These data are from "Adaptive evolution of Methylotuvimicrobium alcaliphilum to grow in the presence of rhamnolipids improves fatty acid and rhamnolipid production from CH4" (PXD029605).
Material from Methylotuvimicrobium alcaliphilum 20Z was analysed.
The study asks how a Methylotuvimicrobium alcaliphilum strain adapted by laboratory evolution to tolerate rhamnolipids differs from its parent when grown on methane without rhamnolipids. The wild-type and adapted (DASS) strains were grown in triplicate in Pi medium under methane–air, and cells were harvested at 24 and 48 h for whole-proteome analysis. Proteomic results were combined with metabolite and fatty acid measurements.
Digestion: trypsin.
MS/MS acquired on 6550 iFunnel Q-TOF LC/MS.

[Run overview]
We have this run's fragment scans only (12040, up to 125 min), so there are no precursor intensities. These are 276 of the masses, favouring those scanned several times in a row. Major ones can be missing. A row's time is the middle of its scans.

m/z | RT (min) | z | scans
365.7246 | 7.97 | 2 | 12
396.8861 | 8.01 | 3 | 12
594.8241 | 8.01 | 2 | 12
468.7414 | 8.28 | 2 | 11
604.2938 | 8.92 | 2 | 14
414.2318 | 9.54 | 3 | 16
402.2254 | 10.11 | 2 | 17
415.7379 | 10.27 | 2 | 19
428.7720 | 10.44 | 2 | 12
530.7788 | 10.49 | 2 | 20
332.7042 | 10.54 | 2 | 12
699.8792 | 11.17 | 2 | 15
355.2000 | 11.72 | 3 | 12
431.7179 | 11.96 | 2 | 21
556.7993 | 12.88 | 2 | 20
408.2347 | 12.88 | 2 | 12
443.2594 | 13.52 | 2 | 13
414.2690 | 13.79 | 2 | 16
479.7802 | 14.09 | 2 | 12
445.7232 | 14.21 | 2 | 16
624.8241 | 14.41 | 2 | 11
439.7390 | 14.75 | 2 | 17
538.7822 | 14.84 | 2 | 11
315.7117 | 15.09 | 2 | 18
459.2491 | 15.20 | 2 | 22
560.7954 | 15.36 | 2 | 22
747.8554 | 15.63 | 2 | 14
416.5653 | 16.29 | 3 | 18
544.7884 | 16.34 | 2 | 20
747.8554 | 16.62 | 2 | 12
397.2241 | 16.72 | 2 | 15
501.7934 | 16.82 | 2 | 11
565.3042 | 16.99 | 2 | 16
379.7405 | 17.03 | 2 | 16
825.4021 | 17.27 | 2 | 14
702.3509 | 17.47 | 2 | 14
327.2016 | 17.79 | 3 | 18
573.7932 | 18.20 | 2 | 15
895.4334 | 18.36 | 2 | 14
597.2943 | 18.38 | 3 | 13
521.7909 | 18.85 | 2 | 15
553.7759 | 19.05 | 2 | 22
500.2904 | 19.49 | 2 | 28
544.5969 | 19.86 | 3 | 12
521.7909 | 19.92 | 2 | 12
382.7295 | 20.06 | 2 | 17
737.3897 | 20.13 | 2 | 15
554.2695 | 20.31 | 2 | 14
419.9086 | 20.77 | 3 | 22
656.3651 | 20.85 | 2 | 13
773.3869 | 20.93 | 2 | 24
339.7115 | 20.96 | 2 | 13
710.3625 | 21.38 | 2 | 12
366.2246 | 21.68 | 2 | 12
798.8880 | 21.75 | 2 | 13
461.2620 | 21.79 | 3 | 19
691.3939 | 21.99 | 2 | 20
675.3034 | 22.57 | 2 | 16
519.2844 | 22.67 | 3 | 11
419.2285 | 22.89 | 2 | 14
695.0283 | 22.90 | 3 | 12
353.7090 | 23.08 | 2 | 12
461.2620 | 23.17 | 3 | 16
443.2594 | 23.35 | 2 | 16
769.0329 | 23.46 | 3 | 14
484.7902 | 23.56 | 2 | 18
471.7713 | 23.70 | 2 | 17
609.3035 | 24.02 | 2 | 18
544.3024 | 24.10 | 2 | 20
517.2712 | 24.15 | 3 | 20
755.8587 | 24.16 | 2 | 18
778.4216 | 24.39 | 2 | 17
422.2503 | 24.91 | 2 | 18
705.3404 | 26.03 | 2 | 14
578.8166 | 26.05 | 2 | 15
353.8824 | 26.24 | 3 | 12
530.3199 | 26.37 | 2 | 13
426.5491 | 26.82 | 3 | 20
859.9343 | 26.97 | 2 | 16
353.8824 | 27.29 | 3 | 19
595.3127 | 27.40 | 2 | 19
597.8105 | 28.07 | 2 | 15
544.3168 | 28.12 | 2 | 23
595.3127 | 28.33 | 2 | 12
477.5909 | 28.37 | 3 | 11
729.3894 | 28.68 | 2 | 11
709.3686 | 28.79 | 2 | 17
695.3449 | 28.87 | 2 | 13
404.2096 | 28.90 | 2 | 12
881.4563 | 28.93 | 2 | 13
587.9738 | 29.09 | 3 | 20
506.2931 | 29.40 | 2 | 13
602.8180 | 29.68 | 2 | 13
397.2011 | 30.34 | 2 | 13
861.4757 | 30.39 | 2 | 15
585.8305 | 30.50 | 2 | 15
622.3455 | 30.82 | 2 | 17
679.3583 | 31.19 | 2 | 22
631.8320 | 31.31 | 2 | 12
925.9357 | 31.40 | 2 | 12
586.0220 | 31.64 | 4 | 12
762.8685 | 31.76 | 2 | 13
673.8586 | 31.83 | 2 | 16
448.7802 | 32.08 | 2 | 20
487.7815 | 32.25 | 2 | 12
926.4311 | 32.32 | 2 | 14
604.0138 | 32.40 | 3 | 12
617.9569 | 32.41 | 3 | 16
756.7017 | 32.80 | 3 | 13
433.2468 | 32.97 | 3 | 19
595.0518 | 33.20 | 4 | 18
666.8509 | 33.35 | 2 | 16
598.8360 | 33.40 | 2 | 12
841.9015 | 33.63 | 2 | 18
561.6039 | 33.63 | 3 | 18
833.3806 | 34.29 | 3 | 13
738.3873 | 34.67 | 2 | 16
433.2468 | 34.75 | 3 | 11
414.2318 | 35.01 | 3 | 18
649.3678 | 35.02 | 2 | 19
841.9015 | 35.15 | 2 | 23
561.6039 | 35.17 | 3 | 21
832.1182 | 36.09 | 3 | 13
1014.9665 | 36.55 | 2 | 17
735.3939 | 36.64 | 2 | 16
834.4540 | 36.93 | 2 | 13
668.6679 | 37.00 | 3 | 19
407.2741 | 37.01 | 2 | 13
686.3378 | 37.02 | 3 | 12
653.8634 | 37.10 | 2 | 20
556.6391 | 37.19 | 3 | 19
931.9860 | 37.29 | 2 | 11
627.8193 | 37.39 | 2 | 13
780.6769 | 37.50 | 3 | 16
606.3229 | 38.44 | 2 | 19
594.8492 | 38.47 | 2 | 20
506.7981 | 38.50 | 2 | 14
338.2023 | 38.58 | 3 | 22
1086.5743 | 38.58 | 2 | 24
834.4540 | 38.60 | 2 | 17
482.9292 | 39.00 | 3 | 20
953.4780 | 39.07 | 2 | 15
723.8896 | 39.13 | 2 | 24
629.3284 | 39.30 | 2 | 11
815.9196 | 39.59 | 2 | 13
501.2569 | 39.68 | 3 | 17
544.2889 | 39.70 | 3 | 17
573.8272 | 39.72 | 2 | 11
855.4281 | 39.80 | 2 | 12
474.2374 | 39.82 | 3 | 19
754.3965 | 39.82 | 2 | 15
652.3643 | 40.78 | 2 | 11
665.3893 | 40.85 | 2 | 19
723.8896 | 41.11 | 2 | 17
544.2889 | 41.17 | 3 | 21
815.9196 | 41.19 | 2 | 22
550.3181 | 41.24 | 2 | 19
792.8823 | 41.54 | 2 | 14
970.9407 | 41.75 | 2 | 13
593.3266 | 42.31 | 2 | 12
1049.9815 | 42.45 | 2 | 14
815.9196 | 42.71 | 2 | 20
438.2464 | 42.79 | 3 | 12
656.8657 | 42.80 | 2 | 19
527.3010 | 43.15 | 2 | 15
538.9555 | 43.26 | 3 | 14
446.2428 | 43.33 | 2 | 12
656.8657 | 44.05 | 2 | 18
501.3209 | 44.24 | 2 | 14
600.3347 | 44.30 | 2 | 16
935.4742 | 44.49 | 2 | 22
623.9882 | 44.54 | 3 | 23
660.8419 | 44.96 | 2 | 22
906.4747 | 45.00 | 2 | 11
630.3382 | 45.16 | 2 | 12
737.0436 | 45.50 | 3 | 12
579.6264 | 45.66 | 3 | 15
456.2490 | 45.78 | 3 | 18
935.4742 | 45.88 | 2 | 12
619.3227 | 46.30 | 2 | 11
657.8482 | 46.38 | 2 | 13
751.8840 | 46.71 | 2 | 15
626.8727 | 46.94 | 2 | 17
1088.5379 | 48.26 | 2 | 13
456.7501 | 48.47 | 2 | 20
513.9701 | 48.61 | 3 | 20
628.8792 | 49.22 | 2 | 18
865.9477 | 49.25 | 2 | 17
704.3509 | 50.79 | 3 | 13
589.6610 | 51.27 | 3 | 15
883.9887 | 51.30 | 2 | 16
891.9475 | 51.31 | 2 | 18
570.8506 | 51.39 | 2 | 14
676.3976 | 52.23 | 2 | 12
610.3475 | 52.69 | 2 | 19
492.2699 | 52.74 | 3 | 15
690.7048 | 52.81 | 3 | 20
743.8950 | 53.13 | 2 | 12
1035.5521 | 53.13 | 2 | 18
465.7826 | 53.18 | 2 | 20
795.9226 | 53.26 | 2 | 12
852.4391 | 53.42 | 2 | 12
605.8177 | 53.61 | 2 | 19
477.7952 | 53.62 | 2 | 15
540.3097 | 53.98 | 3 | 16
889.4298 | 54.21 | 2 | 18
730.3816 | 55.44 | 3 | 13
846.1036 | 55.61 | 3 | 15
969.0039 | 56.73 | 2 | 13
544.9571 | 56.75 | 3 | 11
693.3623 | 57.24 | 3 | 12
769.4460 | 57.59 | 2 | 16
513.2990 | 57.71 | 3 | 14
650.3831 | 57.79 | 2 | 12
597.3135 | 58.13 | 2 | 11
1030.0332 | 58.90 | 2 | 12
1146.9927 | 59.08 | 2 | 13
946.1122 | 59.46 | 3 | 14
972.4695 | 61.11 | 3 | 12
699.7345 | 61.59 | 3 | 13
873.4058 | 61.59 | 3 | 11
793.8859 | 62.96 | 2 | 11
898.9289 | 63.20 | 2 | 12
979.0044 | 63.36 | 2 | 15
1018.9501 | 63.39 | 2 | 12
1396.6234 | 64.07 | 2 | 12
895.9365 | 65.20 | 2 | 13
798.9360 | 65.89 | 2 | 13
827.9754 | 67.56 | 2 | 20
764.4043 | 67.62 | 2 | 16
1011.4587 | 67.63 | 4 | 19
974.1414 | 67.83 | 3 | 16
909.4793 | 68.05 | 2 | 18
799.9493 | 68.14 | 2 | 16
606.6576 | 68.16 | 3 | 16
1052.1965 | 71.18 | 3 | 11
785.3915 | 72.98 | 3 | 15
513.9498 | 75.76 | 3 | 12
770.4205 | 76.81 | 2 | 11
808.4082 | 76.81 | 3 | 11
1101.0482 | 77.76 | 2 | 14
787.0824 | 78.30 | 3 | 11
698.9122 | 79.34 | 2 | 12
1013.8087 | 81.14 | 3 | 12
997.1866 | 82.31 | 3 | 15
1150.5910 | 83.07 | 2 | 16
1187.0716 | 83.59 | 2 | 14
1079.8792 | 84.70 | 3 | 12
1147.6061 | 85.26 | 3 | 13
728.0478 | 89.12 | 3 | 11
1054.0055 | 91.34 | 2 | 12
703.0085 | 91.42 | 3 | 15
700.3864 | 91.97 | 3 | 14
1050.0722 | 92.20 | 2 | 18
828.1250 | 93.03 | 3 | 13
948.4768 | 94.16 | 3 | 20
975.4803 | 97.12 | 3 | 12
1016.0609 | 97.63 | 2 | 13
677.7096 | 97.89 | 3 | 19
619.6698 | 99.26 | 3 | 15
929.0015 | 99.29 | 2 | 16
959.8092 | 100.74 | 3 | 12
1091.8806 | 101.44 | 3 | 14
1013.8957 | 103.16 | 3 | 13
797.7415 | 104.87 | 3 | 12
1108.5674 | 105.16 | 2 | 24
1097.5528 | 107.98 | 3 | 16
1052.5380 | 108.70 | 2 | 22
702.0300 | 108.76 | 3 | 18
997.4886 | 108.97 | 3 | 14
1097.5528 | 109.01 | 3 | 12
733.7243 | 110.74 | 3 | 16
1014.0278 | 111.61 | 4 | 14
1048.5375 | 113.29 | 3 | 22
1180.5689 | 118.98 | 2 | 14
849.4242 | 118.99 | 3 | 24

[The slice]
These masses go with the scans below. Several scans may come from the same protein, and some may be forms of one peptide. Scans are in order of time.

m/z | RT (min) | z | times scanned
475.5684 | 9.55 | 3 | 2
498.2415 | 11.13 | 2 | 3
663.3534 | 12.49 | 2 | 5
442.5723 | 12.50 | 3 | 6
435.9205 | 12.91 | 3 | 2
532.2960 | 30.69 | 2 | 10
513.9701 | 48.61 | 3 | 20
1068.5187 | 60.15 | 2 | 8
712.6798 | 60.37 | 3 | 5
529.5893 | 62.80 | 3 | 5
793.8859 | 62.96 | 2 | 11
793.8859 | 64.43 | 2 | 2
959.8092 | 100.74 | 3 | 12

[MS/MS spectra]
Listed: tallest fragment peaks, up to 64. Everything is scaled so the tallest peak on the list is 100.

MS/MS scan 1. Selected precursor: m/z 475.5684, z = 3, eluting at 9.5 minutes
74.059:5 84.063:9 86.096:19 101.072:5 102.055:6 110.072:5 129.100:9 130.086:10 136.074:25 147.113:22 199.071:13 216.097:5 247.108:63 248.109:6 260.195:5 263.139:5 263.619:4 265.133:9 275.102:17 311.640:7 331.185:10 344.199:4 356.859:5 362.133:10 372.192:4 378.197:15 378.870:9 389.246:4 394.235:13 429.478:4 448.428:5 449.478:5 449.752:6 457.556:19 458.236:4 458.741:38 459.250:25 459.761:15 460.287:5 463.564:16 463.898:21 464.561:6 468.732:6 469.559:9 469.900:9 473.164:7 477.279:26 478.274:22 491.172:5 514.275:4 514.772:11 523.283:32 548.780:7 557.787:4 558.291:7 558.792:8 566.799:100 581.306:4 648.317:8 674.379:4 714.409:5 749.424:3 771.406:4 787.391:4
Annotation:
y(1)	147.113
y(1)++	74.059
y(2)	260.195
y(6)++	394.235
y(8)++	523.283
y(9)++	566.799
y(9)+++	378.197
y(10)++	648.317
y(1)-H2O	129.100
y(1)-NH3	130.086
y(7)-H2O++	449.752
y(8)-H2O++	514.275
y(8)-NH3++	514.772
y(9)-H2O++	557.787
y(9)-NH3++	558.291
b(2)-H2O	275.102
b(3)-H2O	362.133
b(4)-H2O	491.172
a(1)	102.055
parent-H2O+++	469.559
parent-NH3+++	469.900
immonium L/I	86.096
immonium Y	136.074
y(9)-NH3++ isotope	558.792
Peptide candidates:
#1 EYSEEREELLK | high, 99%
Protein: 30S ribosomal protein S1 (rpsA, G4SWF8)

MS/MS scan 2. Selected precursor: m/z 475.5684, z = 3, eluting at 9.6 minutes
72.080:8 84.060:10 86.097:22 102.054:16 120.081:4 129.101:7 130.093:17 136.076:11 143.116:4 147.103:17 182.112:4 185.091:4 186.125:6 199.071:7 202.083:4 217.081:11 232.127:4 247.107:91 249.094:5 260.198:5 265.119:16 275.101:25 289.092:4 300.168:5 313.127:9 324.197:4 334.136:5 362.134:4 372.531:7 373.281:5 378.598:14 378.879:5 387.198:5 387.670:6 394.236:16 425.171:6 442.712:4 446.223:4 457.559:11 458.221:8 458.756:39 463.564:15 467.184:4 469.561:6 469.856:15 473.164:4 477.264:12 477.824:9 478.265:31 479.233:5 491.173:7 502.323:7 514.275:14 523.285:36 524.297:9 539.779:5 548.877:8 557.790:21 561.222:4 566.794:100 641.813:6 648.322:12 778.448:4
The same precursor as scan 1 and at about the same time. The peaks in common include scan 1's y(2), y(6)++, y(8)++, y(9)++ and y(10)++.
Annotation:
y(2)	260.198
y(3)	373.281
y(4)	502.323
y(6)++	394.236
y(7)++	458.756
y(8)++	523.285
y(9)++	566.794
y(10)++	648.322
y(1)-H2O	129.101
y(8)-H2O++	514.275
y(9)-H2O++	557.790
b(2)-H2O	275.101
b(3)-H2O	362.134
b(4)-H2O	491.173
a(1)	102.054
a(2)	265.119
parent-H2O+++	469.561
internal SE-H2O	199.071
internal SE	217.081
immonium L/I	86.097
immonium Y	136.076
Peptide candidates:
#1 EYSEEREELLK | high, 99%
Protein: 30S ribosomal protein S1 (rpsA, G4SWF8)

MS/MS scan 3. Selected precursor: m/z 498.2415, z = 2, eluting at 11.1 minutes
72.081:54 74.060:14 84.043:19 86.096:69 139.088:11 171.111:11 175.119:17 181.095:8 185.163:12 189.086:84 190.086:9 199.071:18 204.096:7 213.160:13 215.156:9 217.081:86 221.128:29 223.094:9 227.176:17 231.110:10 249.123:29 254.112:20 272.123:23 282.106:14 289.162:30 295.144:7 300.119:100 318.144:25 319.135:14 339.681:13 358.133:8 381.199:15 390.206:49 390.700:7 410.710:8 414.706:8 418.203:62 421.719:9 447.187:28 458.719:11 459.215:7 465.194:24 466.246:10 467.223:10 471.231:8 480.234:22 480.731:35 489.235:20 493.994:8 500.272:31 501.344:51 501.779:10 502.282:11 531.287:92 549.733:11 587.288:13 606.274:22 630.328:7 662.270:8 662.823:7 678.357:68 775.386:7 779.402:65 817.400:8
Annotation:
y(1)	175.119
y(2)	289.162
y(3)	418.203
y(4)	531.287
y(5)	678.357
y(5)++	339.681
y(6)	779.402
y(6)++	390.206
b(2)	217.081
b(4)	465.194
y(6)-H2O++	381.199
b(2)-H2O	199.071
b(3)-H2O	300.119
b(4)-H2O	447.187
a(2)	189.086
parent-H2O++	489.235
internal TF-CO	221.128
internal TF-H2O	231.110
internal TF	249.123
immonium T	74.060
immonium E-H2O	84.043
immonium L/I	86.096
Peptide candidates:
#1 DTTFLENR | high, 99%
Protein: 30S ribosomal protein S1 (rpsA, G4SWF8)

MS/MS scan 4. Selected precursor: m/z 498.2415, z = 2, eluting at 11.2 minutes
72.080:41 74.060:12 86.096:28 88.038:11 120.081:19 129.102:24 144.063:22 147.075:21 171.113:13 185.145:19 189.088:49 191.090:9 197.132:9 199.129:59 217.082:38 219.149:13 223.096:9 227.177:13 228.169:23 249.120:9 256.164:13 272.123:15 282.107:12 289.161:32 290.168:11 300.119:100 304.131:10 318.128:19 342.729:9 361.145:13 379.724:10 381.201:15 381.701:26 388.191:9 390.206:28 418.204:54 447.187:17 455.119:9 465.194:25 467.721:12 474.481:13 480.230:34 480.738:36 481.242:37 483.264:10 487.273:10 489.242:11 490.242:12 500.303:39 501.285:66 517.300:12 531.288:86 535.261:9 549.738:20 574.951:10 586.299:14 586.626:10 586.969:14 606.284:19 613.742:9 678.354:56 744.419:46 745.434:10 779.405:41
The same precursor as scan 3 and at about the same time. The peaks in common include that scan's b(2), b(4), y(2), y(3), y(4), y(5), y(6) and y(6)++.
Annotation:
y(2)	289.161
y(3)	418.204
y(4)	531.288
y(5)	678.354
y(6)	779.405
y(6)++	390.206
b(2)	217.082
b(3)	318.128
b(4)	465.194
y(6)-H2O++	381.201
b(3)-H2O	300.119
b(4)-H2O	447.187
a(1)	88.038
a(2)	189.088
parent-H2O++	489.242
immonium T	74.060
immonium L/I	86.096
immonium F	120.081
Peptide candidates:
#1 DTTFLENR | high, 99%
Protein: 30S ribosomal protein S1 (rpsA, G4SWF8)

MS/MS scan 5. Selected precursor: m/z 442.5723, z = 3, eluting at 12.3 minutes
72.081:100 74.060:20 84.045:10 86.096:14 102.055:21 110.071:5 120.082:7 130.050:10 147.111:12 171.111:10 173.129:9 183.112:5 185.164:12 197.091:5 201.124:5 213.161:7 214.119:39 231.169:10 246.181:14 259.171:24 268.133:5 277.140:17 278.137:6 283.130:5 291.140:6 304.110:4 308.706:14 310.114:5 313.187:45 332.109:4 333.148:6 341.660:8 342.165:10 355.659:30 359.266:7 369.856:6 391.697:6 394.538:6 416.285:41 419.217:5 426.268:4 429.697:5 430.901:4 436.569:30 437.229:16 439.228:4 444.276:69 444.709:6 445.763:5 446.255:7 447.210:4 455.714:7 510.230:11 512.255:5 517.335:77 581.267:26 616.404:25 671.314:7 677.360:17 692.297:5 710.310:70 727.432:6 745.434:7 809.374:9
Annotation:
y(1)	147.111
y(1)++	74.060
y(2)	246.181
y(3)	359.266
y(4)	416.285
y(5)	517.335
y(5)++	259.171
y(6)	616.404
y(6)++	308.706
b(2)	201.124
b(5)	510.230
b(6)	581.267
b(6)++	291.140
b(7)	710.310
b(7)++	355.659
b(8)	809.374
b(9)++	455.714
y(7)-H2O	727.432
b(2)-H2O	183.112
b(7)-H2O	692.297
a(2)	173.129
parent-H2O+++	436.569
internal GI	171.111
internal IV-CO	185.164
internal IV	213.161
internal HDG	310.114
immonium V	72.081
immonium E-H2O	84.045
immonium L/I	86.096
immonium E	102.055
immonium H	110.071
Peptide candidates:
#1 SLHDGAEVTGIVK | high, 99%
Protein: 30S ribosomal protein S1 (rpsA, G4SWF8)

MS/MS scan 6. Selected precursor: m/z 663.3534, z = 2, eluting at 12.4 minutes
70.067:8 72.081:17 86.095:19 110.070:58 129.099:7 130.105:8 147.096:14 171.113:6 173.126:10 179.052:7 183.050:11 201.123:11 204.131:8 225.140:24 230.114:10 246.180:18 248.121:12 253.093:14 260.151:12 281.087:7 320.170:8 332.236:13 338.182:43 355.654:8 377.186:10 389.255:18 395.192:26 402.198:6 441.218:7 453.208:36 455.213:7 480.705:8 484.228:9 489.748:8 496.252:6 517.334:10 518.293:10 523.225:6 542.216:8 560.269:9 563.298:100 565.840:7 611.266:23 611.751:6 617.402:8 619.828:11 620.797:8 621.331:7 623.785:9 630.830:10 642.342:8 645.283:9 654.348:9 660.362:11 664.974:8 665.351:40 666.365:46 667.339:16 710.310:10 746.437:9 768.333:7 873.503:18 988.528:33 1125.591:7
Same neutral mass as scan 5, at another charge and at about the same time. The peaks in common include scan 5's b(2), b(7), y(2) and y(5).
Annotation:
y(2)	246.180
y(5)	517.334
y(9)	873.503
y(10)	988.528
y(11)	1125.591
y(11)++	563.298
b(2)	201.123
b(3)	338.182
b(4)	453.208
b(7)	710.310
b(10)++	484.228
b(3)-H2O	320.170
a(2)	173.126
parent-H2O++	654.348
internal GI	171.113
internal HD	253.093
immonium V	72.081
immonium L/I	86.095
immonium H	110.070
Peptide candidates:
#1 SLHDGAEVTGIVK | high, 99%
Protein: 30S ribosomal protein S1 (rpsA, G4SWF8)

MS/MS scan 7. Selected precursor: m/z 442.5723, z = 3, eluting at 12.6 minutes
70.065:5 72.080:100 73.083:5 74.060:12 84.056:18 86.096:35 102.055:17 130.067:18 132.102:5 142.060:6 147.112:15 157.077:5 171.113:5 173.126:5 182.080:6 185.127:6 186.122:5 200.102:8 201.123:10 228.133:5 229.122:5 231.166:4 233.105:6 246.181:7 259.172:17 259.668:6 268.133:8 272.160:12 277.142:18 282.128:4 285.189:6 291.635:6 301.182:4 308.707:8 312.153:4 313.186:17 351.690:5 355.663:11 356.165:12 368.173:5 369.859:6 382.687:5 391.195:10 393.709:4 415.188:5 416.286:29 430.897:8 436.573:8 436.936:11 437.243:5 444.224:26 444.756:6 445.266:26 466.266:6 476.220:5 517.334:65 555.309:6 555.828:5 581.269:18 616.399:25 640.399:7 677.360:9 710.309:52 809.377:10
The same precursor as scan 5 and at about the same time. The peaks in common include that scan's y(1), y(1)++, y(2), y(4), y(5), y(5)++, y(6) and y(6)++.
Annotation:
y(1)	147.112
y(1)++	74.060
y(2)	246.181
y(4)	416.286
y(5)	517.334
y(5)++	259.172
y(6)	616.399
y(6)++	308.707
b(2)	201.123
b(6)	581.269
b(7)	710.309
b(7)++	355.663
b(8)	809.377
b(6)-H2O++	282.128
a(2)	173.126
parent-H2O+++	436.573
internal GI	171.113
internal TGI	272.160
immonium V	72.080
immonium L/I	86.096
immonium E	102.055
immonium V isotope	73.083
Peptide candidates:
#1 SLHDGAEVTGIVK | high, 99%
Protein: 30S ribosomal protein S1 (rpsA, G4SWF8)

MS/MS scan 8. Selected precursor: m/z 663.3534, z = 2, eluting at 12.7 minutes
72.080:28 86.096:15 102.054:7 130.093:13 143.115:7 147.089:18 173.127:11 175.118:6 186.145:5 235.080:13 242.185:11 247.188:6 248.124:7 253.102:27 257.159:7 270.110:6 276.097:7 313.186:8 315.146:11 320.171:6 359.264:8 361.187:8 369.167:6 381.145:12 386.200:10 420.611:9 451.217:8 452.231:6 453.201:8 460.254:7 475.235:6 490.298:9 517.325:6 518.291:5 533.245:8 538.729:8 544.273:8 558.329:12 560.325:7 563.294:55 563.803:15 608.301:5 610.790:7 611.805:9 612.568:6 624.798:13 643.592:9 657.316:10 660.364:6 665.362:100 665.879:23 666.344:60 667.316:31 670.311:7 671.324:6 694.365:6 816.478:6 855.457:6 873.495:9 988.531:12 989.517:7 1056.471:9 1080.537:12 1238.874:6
Same precursor as scan 6 and at about the same time. Recurring here: scan 6's b(4), y(5), y(9), y(10) and y(11)++.
Annotation:
y(3)	359.264
y(5)	517.325
y(8)	816.478
y(9)	873.495
y(10)	988.531
y(11)++	563.294
b(4)	453.201
b(11)	1080.537
b(3)-H2O	320.171
a(2)	173.127
immonium V	72.080
immonium L/I	86.096
immonium E	102.054
Peptide candidates:
#1 SLHDGAEVTGIVK | high, 99%
Protein: 30S ribosomal protein S1 (rpsA, G4SWF8)

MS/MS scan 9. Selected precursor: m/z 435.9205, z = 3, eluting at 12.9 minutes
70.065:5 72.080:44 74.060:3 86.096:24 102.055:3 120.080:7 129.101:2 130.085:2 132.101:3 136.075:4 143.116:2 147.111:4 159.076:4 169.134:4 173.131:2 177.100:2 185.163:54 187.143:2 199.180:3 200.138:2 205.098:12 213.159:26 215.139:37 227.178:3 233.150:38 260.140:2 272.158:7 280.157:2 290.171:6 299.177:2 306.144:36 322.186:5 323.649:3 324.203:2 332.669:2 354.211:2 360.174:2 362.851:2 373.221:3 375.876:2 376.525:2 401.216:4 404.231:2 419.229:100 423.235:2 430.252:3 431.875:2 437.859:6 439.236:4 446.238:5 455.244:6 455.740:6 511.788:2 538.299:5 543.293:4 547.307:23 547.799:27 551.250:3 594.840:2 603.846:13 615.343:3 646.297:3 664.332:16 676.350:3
Annotation:
y(1)	147.111
y(1)++	74.060
y(8)++	455.244
y(9)++	511.788
y(10)++	547.307
y(11)++	603.846
b(2)	213.159
y(1)-H2O	129.101
y(1)-NH3	130.085
y(8)-H2O++	446.238
y(10)-H2O++	538.299
y(11)-H2O++	594.840
a(2)	185.163
parent-NH3+++	430.252
internal ALH	322.186
internal ALHT	423.235
immonium P	70.065
immonium V	72.080
immonium L/I	86.096
immonium E	102.055
Peptide candidates:
#1 VLALHTGQPIEK | fairly high, 90%
Protein: ATP-dependent Clp protease proteolytic subunit (clpP, G4T2I6)

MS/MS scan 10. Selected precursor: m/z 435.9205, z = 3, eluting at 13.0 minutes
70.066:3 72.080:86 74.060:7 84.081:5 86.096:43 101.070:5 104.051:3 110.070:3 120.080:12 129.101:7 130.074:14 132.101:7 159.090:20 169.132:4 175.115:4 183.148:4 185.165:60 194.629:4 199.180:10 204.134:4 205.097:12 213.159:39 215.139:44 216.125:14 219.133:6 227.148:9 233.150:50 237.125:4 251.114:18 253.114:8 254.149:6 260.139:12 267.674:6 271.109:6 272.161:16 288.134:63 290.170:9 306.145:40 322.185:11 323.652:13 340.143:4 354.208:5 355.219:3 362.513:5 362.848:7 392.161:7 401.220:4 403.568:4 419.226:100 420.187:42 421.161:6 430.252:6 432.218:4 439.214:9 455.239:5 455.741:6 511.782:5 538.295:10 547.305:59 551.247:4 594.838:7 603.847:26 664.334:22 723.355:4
The same precursor as scan 9 and at about the same time. The peaks in common include scan 9's b(2), y(1)++, y(8)++, y(9)++, y(10)++ and y(11)++.
Annotation:
y(1)++	74.060
y(8)++	455.239
y(9)++	511.782
y(10)++	547.305
y(11)++	603.847
b(2)	213.159
b(5)++	267.674
y(1)-H2O	129.101
y(10)-H2O++	538.295
y(11)-H2O++	594.838
a(2)	185.165
parent-NH3+++	430.252
internal ALH	322.185
immonium P	70.066
immonium V	72.080
immonium K-NH3	84.081
immonium L/I	86.096
immonium Q	101.070
immonium H	110.070
y(8)++ isotope	455.741
Peptide candidates:
#1 VLALHTGQPIEK | fairly high, 95%
Protein: ATP-dependent Clp protease proteolytic subunit (clpP, G4T2I6)

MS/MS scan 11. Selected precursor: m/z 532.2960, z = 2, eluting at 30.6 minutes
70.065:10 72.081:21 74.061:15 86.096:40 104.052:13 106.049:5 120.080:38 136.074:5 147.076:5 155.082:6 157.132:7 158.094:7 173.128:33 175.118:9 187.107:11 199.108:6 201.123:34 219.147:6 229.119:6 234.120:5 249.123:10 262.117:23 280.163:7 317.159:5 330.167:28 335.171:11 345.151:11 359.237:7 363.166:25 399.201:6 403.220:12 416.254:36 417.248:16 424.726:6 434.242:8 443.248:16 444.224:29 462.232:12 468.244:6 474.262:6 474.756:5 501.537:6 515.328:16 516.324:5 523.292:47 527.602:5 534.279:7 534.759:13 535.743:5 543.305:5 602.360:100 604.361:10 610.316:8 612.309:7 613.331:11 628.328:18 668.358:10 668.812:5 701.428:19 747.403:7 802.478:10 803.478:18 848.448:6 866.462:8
Annotation:
y(1)	175.118
y(3)	359.237
y(4)	416.254
y(5)	515.328
y(6)	602.360
y(7)	701.428
y(8)	802.478
b(3)	262.117
b(4)	363.166
b(5)	462.232
y(1)-NH3	158.094
b(4)-H2O	345.151
b(5)-H2O	444.224
a(3)	234.120
a(4)	335.171
parent-H2O++	523.292
internal TV-CO	173.128
internal VS	187.107
internal TV	201.123
internal FT	249.123
immonium V	72.081
immonium T	74.061
immonium L/I	86.096
immonium F	120.080
Peptide candidates:
#1 GGFTVSVGALR | high, 99%
Protein: 30S ribosomal protein S1 (rpsA, G4SWF8)

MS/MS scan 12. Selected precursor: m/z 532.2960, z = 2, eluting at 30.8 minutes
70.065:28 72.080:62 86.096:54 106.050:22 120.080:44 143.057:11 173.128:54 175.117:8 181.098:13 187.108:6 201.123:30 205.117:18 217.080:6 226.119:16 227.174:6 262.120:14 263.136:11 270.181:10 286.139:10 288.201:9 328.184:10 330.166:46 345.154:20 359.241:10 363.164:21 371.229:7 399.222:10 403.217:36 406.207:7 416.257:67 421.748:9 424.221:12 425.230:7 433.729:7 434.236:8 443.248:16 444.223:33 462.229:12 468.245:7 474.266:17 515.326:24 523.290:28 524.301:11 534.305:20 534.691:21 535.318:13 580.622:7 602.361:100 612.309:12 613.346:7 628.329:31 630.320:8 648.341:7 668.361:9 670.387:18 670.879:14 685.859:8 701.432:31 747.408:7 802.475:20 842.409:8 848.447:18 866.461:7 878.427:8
Same precursor as scan 11 and at about the same time. Recurring here: that scan's b(5), y(1), y(3), y(4), y(5), y(6), y(7) and y(8).
Annotation:
y(1)	175.117
y(2)	288.201
y(3)	359.241
y(4)	416.257
y(5)	515.326
y(6)	602.361
y(7)	701.432
y(8)	802.475
b(3)	262.120
b(4)	363.164
b(5)	462.229
b(7)	648.341
b(4)-H2O	345.154
b(5)-H2O	444.223
b(7)-H2O	630.320
a(5)	434.236
parent-H2O++	523.290
internal TV-CO	173.128
internal VS	187.108
internal TV	201.123
immonium V	72.080
immonium L/I	86.096
immonium F	120.080
Peptide candidates:
#1 GGFTVSVGALR | high, 99%
Protein: 30S ribosomal protein S1 (rpsA, G4SWF8)

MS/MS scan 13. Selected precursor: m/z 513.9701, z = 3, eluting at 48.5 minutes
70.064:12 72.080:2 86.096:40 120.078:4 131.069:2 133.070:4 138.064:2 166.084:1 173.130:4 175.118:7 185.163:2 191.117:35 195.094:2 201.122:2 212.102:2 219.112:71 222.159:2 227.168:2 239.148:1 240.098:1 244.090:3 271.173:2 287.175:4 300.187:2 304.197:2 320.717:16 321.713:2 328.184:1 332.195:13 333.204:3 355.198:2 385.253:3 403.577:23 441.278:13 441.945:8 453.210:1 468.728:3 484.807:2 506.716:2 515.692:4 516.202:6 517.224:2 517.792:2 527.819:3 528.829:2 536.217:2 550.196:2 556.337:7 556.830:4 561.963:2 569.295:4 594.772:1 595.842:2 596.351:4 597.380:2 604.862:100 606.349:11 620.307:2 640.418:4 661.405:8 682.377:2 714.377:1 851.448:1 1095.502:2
Annotation:
y(1)	175.118
y(3)	385.253
y(5)	640.418
y(5)++	320.717
y(9)++	527.819
y(10)++	556.337
y(11)++	604.862
y(12)++	661.405
b(2)	219.112
b(3)	332.195
y(2)-NH3	271.173
y(11)-NH3++	596.351
a(2)	191.117
a(3)	304.197
internal SL	201.122
internal LVD	328.184
internal LPGS	355.198
internal PGSLVD	569.295
immonium P	70.064
immonium V	72.080
immonium L/I	86.096
immonium F	120.078
Peptide candidates:
#1 AFLPGSLVDVRPIR | high, 99%
Protein: 30S ribosomal protein S1 (rpsA, G4SWF8)

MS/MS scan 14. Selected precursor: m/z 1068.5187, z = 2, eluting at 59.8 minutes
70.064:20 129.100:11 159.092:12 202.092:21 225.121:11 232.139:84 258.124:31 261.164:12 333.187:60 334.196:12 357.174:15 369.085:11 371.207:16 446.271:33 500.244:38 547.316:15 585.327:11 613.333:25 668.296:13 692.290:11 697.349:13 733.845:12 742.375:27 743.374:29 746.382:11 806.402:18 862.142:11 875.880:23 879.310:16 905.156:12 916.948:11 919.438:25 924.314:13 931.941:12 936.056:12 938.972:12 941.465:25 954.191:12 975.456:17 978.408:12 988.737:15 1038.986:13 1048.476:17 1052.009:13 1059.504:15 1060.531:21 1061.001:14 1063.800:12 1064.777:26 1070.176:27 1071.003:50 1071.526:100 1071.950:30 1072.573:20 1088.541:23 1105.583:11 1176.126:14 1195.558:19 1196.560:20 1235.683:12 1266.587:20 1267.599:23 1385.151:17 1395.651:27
Annotation:
y(2)	232.139
y(3)	333.187
y(4)	446.271
y(5)	547.316
y(8)	919.438
y(9)	1048.476
y(10)	1195.558
y(11)	1266.587
b(2)	258.124
b(3)	371.207
b(4)	500.244
b(5)	613.333
b(6)	742.375
b(8)	941.465
b(9)	1088.541
b(9)-NH3	1071.526
parent-H2O++	1059.504
immonium W	159.092
y(10) isotope	1196.560
y(11) isotope	1267.599
Peptide candidates:
#1 AWIELEQAFENEETITGR | fairly high, 90%
Protein: 30S ribosomal protein S1 (rpsA, G4SWF8)

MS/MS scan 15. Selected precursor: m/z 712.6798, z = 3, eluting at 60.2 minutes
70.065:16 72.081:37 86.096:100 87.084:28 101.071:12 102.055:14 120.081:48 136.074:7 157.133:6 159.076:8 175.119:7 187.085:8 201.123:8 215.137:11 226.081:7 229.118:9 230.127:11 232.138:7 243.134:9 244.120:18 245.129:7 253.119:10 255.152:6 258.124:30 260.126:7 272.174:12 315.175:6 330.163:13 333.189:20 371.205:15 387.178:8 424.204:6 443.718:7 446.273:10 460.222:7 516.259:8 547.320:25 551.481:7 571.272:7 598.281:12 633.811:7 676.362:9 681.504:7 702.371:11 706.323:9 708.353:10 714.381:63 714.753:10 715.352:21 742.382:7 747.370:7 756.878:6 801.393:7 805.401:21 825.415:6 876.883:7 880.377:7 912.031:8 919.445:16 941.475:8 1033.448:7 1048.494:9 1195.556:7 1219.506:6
The same neutral mass as scan 14, in a different charge state and at about the same time. The peaks in common include scan 14's b(8), y(2), y(3), y(4), y(5), y(8), y(9) and y(10).
Annotation:
y(1)	175.119
y(2)	232.138
y(3)	333.189
y(4)	446.273
y(5)	547.320
y(6)	676.362
y(7)	805.401
y(8)	919.445
y(8)++	460.222
y(9)	1048.494
y(10)	1195.556
y(10)++	598.281
y(11)++	633.811
b(2)	258.124
b(3)	371.205
b(6)	742.382
b(8)	941.475
y(3)-H2O	315.175
a(2)	230.127
a(6)	714.381
internal TG	159.076
internal TI	215.137
internal IE	243.134
immonium L/I	86.096
immonium Q	101.071
immonium E	102.055
immonium F	120.081
Peptide candidates:
#1 AWIELEQAFENEETITGR | high, 99%
Protein: 30S ribosomal protein S1 (rpsA, G4SWF8)

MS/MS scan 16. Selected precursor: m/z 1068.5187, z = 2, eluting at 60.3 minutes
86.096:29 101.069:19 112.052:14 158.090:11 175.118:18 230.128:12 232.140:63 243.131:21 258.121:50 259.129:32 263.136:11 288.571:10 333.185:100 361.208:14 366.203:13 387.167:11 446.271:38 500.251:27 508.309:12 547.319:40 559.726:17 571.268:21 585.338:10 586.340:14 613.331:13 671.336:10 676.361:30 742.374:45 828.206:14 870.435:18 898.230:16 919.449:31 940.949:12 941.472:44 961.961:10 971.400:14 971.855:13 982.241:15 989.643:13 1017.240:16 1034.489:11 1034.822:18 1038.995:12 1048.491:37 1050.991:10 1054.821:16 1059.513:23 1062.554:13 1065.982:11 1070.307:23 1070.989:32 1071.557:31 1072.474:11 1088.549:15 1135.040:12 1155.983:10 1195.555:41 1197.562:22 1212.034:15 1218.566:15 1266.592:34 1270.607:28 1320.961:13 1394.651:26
The same precursor as scan 14. Shared peaks include that scan's y(2), y(3), y(4), y(5), y(8), y(9), y(10) and y(11).
Annotation:
y(1)	175.118
y(2)	232.140
y(3)	333.185
y(4)	446.271
y(5)	547.319
y(6)	676.361
y(8)	919.449
y(9)	1048.491
y(10)	1195.555
y(11)	1266.592
y(12)	1394.651
b(2)	258.121
b(4)	500.251
b(5)	613.331
b(6)	742.374
b(7)	870.435
b(8)	941.472
b(9)	1088.549
y(1)-NH3	158.090
a(2)	230.128
a(5)	585.338
parent-H2O++	1059.513
immonium L/I	86.096
Peptide candidates:
#1 AWIELEQAFENEETITGR | fairly high, 90%
Protein: 30S ribosomal protein S1 (rpsA, G4SWF8)

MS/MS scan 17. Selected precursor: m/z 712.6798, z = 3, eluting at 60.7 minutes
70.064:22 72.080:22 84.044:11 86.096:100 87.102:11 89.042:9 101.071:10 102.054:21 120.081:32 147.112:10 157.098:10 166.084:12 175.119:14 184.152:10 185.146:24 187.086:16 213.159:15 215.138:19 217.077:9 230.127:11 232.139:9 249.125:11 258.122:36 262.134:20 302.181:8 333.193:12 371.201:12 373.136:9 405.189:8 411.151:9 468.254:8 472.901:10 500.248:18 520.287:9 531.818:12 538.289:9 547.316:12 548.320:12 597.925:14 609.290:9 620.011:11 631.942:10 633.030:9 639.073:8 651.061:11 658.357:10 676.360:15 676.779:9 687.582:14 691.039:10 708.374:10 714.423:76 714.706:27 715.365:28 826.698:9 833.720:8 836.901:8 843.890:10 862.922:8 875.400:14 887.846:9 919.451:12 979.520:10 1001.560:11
Same precursor as scan 15 and at about the same time. The peaks in common include that scan's b(2), b(3), y(1), y(2), y(3), y(5), y(6) and y(8).
Annotation:
y(1)	175.119
y(2)	232.139
y(3)	333.193
y(5)	547.316
y(6)	676.360
y(8)	919.451
b(2)	258.122
b(3)	371.201
b(4)	500.248
y(6)-H2O	658.357
a(2)	230.127
internal ENE	373.136
immonium E-H2O	84.044
immonium L/I	86.096
immonium Q	101.071
immonium E	102.054
immonium F	120.081
Peptide candidates:
#1 AWIELEQAFENEETITGR | high, 99%
Protein: 30S ribosomal protein S1 (rpsA, G4SWF8)

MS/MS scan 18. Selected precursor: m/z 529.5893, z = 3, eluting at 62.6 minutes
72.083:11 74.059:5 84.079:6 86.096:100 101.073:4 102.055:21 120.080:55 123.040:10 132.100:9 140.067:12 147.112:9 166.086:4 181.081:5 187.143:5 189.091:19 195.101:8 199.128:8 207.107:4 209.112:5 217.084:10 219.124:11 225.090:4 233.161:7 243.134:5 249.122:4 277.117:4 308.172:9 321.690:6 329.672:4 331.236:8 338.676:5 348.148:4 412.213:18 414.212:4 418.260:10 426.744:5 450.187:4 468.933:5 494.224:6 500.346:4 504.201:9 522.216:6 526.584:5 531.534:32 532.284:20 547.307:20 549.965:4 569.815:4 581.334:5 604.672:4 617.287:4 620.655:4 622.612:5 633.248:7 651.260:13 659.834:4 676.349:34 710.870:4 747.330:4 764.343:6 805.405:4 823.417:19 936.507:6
Annotation:
y(1)	147.112
y(1)++	74.059
y(3)	331.236
y(4)	418.260
y(5)	547.307
y(6)	676.349
y(6)++	338.676
y(7)	823.417
y(7)++	412.213
y(8)	936.507
b(2)	217.084
b(5)	522.216
b(6)	651.260
b(7)	764.343
y(6)-H2O++	329.672
y(7)-H2O	805.405
b(5)-H2O	504.201
b(6)-H2O	633.248
a(5)	494.224
internal EL	243.134
internal FE-CO	249.122
internal FE	277.117
immonium K-NH3	84.079
immonium L/I	86.096
immonium E	102.055
immonium F	120.080
Peptide candidates:
#1 SESFAELFEESLAK | high, 99%
Protein: 30S ribosomal protein S1 (rpsA, G4SWF8)

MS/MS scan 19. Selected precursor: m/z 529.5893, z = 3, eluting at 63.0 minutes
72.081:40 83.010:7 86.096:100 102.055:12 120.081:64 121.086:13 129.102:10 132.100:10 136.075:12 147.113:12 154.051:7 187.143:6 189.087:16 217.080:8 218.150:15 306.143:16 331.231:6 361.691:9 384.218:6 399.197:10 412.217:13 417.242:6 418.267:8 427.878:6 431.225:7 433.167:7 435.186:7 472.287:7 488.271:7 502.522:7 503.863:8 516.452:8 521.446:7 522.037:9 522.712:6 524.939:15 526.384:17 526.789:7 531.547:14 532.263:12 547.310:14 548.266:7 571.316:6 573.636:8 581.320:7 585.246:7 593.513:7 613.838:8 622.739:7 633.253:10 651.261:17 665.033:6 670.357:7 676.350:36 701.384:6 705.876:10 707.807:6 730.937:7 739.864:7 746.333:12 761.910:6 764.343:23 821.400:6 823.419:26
The same precursor as scan 18 and at about the same time. Recurring here: that scan's b(7), y(1), y(3), y(4), y(5), y(6), y(7) and y(7)++.
Annotation:
y(1)	147.113
y(2)	218.150
y(3)	331.231
y(4)	418.267
y(5)	547.310
y(6)	676.350
y(7)	823.419
y(7)++	412.217
b(2)	217.080
b(6)	651.261
b(7)	764.343
y(1)-H2O	129.102
b(4)-H2O	433.167
b(6)-H2O	633.253
b(7)-H2O	746.333
a(2)	189.087
internal SFA	306.143
internal ESFA	435.186
immonium L/I	86.096
immonium E	102.055
immonium F	120.081
immonium F isotope	121.086
Peptide candidates:
#1 SESFAELFEESLAK | high, 99%
Protein: 30S ribosomal protein S1 (rpsA, G4SWF8)

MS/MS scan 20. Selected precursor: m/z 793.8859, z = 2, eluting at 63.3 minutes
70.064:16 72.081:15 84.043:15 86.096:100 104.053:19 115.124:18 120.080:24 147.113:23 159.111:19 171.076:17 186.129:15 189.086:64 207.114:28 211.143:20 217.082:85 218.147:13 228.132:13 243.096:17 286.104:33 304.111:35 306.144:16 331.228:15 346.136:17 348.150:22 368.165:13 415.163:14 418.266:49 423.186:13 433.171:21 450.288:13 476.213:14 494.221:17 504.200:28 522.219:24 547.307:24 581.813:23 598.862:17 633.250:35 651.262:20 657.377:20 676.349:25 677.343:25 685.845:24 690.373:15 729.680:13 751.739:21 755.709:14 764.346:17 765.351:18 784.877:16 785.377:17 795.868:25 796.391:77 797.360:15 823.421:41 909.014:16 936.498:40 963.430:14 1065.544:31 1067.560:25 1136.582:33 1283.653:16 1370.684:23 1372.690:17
The same neutral mass as scan 18, at another charge. The peaks in common include scan 18's b(6), b(7), y(1), y(4), y(5), y(6), y(7) and y(8).
Annotation:
y(1)	147.113
y(2)	218.147
y(4)	418.266
y(5)	547.307
y(6)	676.349
y(7)	823.421
y(8)	936.498
y(9)	1065.544
y(10)	1136.582
y(11)	1283.653
y(12)	1370.684
y(12)++	685.845
b(2)	217.082
b(3)	304.111
b(5)	522.219
b(6)	651.262
b(7)	764.346
b(3)-H2O	286.104
b(4)-H2O	433.171
b(6)-H2O	633.250
a(2)	189.086
a(5)	494.221
parent-H2O++	784.877
parent-NH3++	785.377
internal SFA	306.144
immonium E-H2O	84.043
immonium L/I	86.096
immonium F	120.080
Peptide candidates:
#1 SESFAELFEESLAK | fairly high, 90%
Protein: 30S ribosomal protein S1 (rpsA, G4SWF8)

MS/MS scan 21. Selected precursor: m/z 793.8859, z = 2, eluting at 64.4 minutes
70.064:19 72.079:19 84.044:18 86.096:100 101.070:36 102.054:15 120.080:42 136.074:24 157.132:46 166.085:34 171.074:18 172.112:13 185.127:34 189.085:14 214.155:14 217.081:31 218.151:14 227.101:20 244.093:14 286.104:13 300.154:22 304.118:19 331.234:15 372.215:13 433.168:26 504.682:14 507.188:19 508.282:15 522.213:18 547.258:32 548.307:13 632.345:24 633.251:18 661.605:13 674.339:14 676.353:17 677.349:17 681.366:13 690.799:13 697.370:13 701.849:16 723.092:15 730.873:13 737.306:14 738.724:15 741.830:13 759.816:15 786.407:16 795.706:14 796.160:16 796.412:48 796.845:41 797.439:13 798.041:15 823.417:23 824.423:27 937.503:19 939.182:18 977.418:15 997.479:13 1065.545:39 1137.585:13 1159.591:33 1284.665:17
Same precursor as scan 20. The peaks in common include that scan's b(2), b(3), b(5), y(2), y(6), y(7) and y(9).
Annotation:
y(2)	218.151
y(3)	331.234
y(6)	676.353
y(7)	823.417
y(9)	1065.545
b(2)	217.081
b(3)	304.118
b(5)	522.213
b(3)-H2O	286.104
b(4)-H2O	433.168
b(6)-H2O	633.251
a(2)	189.085
immonium E-H2O	84.044
immonium L/I	86.096
immonium E	102.054
immonium F	120.080
Peptide candidates:
#1 SESFAELFEESLAK | fairly high, 90%
Protein: 30S ribosomal protein S1 (rpsA, G4SWF8)

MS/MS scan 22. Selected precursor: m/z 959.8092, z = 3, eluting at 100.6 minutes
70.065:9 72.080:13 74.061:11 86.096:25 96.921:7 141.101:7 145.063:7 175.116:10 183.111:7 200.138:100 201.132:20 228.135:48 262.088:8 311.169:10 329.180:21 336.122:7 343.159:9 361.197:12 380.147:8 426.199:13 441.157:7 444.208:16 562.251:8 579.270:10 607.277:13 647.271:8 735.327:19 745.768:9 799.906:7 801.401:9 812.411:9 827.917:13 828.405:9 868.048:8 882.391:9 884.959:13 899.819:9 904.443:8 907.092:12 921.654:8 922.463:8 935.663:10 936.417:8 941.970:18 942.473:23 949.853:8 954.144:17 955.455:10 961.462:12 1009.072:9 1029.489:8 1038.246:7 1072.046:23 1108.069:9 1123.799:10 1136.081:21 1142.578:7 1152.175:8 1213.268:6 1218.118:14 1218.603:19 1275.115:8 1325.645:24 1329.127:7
Annotation:
y(1)	175.116
y(2)	361.197
y(8)	1029.489
y(9)	1142.578
y(15)++	827.917
y(17)++	941.970
y(19)++	1072.046
y(21)++	1136.081
y(23)++	1275.115
y(24)++	1325.645
b(2)	228.135
b(3)	329.180
b(4)	444.208
b(5)	607.277
b(7)	735.327
b(8)	882.391
b(3)-H2O	311.169
b(4)-H2O	426.199
b(6)-NH3	647.271
a(2)	200.138
a(5)	579.270
parent-NH3+++	954.144
internal DLGG	343.159
immonium T	74.061
immonium L/I	86.096
y(17)++ isotope	942.473
Peptide candidates:
#1 NLTDYGAFIDLGGIDGLLHITDMAWR | fairly high, 90%
Protein: 30S ribosomal protein S1 (rpsA, G4SWF8)

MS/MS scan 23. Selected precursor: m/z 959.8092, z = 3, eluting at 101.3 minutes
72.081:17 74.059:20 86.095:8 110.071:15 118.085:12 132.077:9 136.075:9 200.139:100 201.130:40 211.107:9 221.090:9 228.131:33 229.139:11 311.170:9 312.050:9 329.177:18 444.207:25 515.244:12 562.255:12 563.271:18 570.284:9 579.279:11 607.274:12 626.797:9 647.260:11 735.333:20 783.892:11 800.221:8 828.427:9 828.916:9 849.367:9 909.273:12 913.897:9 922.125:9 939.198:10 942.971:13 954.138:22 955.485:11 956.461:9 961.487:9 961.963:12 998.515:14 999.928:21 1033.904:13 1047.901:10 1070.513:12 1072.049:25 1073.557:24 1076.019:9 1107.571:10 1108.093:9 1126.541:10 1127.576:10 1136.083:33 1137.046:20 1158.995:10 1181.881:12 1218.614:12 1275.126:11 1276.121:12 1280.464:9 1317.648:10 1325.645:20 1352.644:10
The same precursor as scan 22. The peaks in common include that scan's b(3), b(4), b(5), b(7), y(19)++, y(21)++, y(23)++ and y(24)++.
Annotation:
y(4)	563.271
y(8)++	515.244
y(18)++	998.515
y(19)++	1072.049
y(20)++	1107.571
y(21)++	1136.083
y(23)++	1275.126
y(24)++	1325.645
b(2)	228.131
b(3)	329.177
b(4)	444.207
b(5)	607.274
b(7)	735.333
y(21)-NH3++	1127.576
b(2)-NH3	211.107
b(3)-H2O	311.170
b(6)-NH3	647.260
a(2)	200.139
a(5)	579.279
parent-NH3+++	954.138
internal YG	221.090
immonium T	74.059
immonium L/I	86.095
immonium H	110.071
immonium Y	136.075
Peptide candidates:
#1 NLTDYGAFIDLGGIDGLLHITDMAWR | fairly high, 90%
Protein: 30S ribosomal protein S1 (rpsA, G4SWF8)

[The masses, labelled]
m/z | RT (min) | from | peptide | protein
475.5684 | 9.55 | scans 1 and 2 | EYSEEREELLK | rpsA
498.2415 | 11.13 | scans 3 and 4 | DTTFLENR | rpsA
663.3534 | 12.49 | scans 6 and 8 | SLHDGAEVTGIVK | rpsA
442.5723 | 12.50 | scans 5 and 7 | SLHDGAEVTGIVK | rpsA
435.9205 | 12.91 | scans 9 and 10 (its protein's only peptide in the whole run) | VLALHTGQPIEK | clpP (rests on one peptide)
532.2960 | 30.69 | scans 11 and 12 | GGFTVSVGALR | rpsA
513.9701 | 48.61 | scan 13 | AFLPGSLVDVRPIR | rpsA
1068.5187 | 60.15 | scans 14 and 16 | AWIELEQAFENEETITGR | rpsA
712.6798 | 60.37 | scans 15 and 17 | AWIELEQAFENEETITGR | rpsA
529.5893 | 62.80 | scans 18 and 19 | SESFAELFEESLAK | rpsA
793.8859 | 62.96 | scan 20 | SESFAELFEESLAK | rpsA
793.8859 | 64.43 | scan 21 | SESFAELFEESLAK | rpsA
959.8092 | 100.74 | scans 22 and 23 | NLTDYGAFIDLGGIDGLLHITDMAWR | rpsA

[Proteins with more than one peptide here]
- Scans 1, 2, 3, 4, 5, 6, 7, 8, 11, 12, 13, 14, 15, 16, 17, 18, 19, 20, 21, 22 and 23: 8 peptides of 30S ribosomal protein S1 (rpsA, G4SWF8). These scans cover residues 2-15, 94-111, 118-150 and 177-226 of its 553 residues.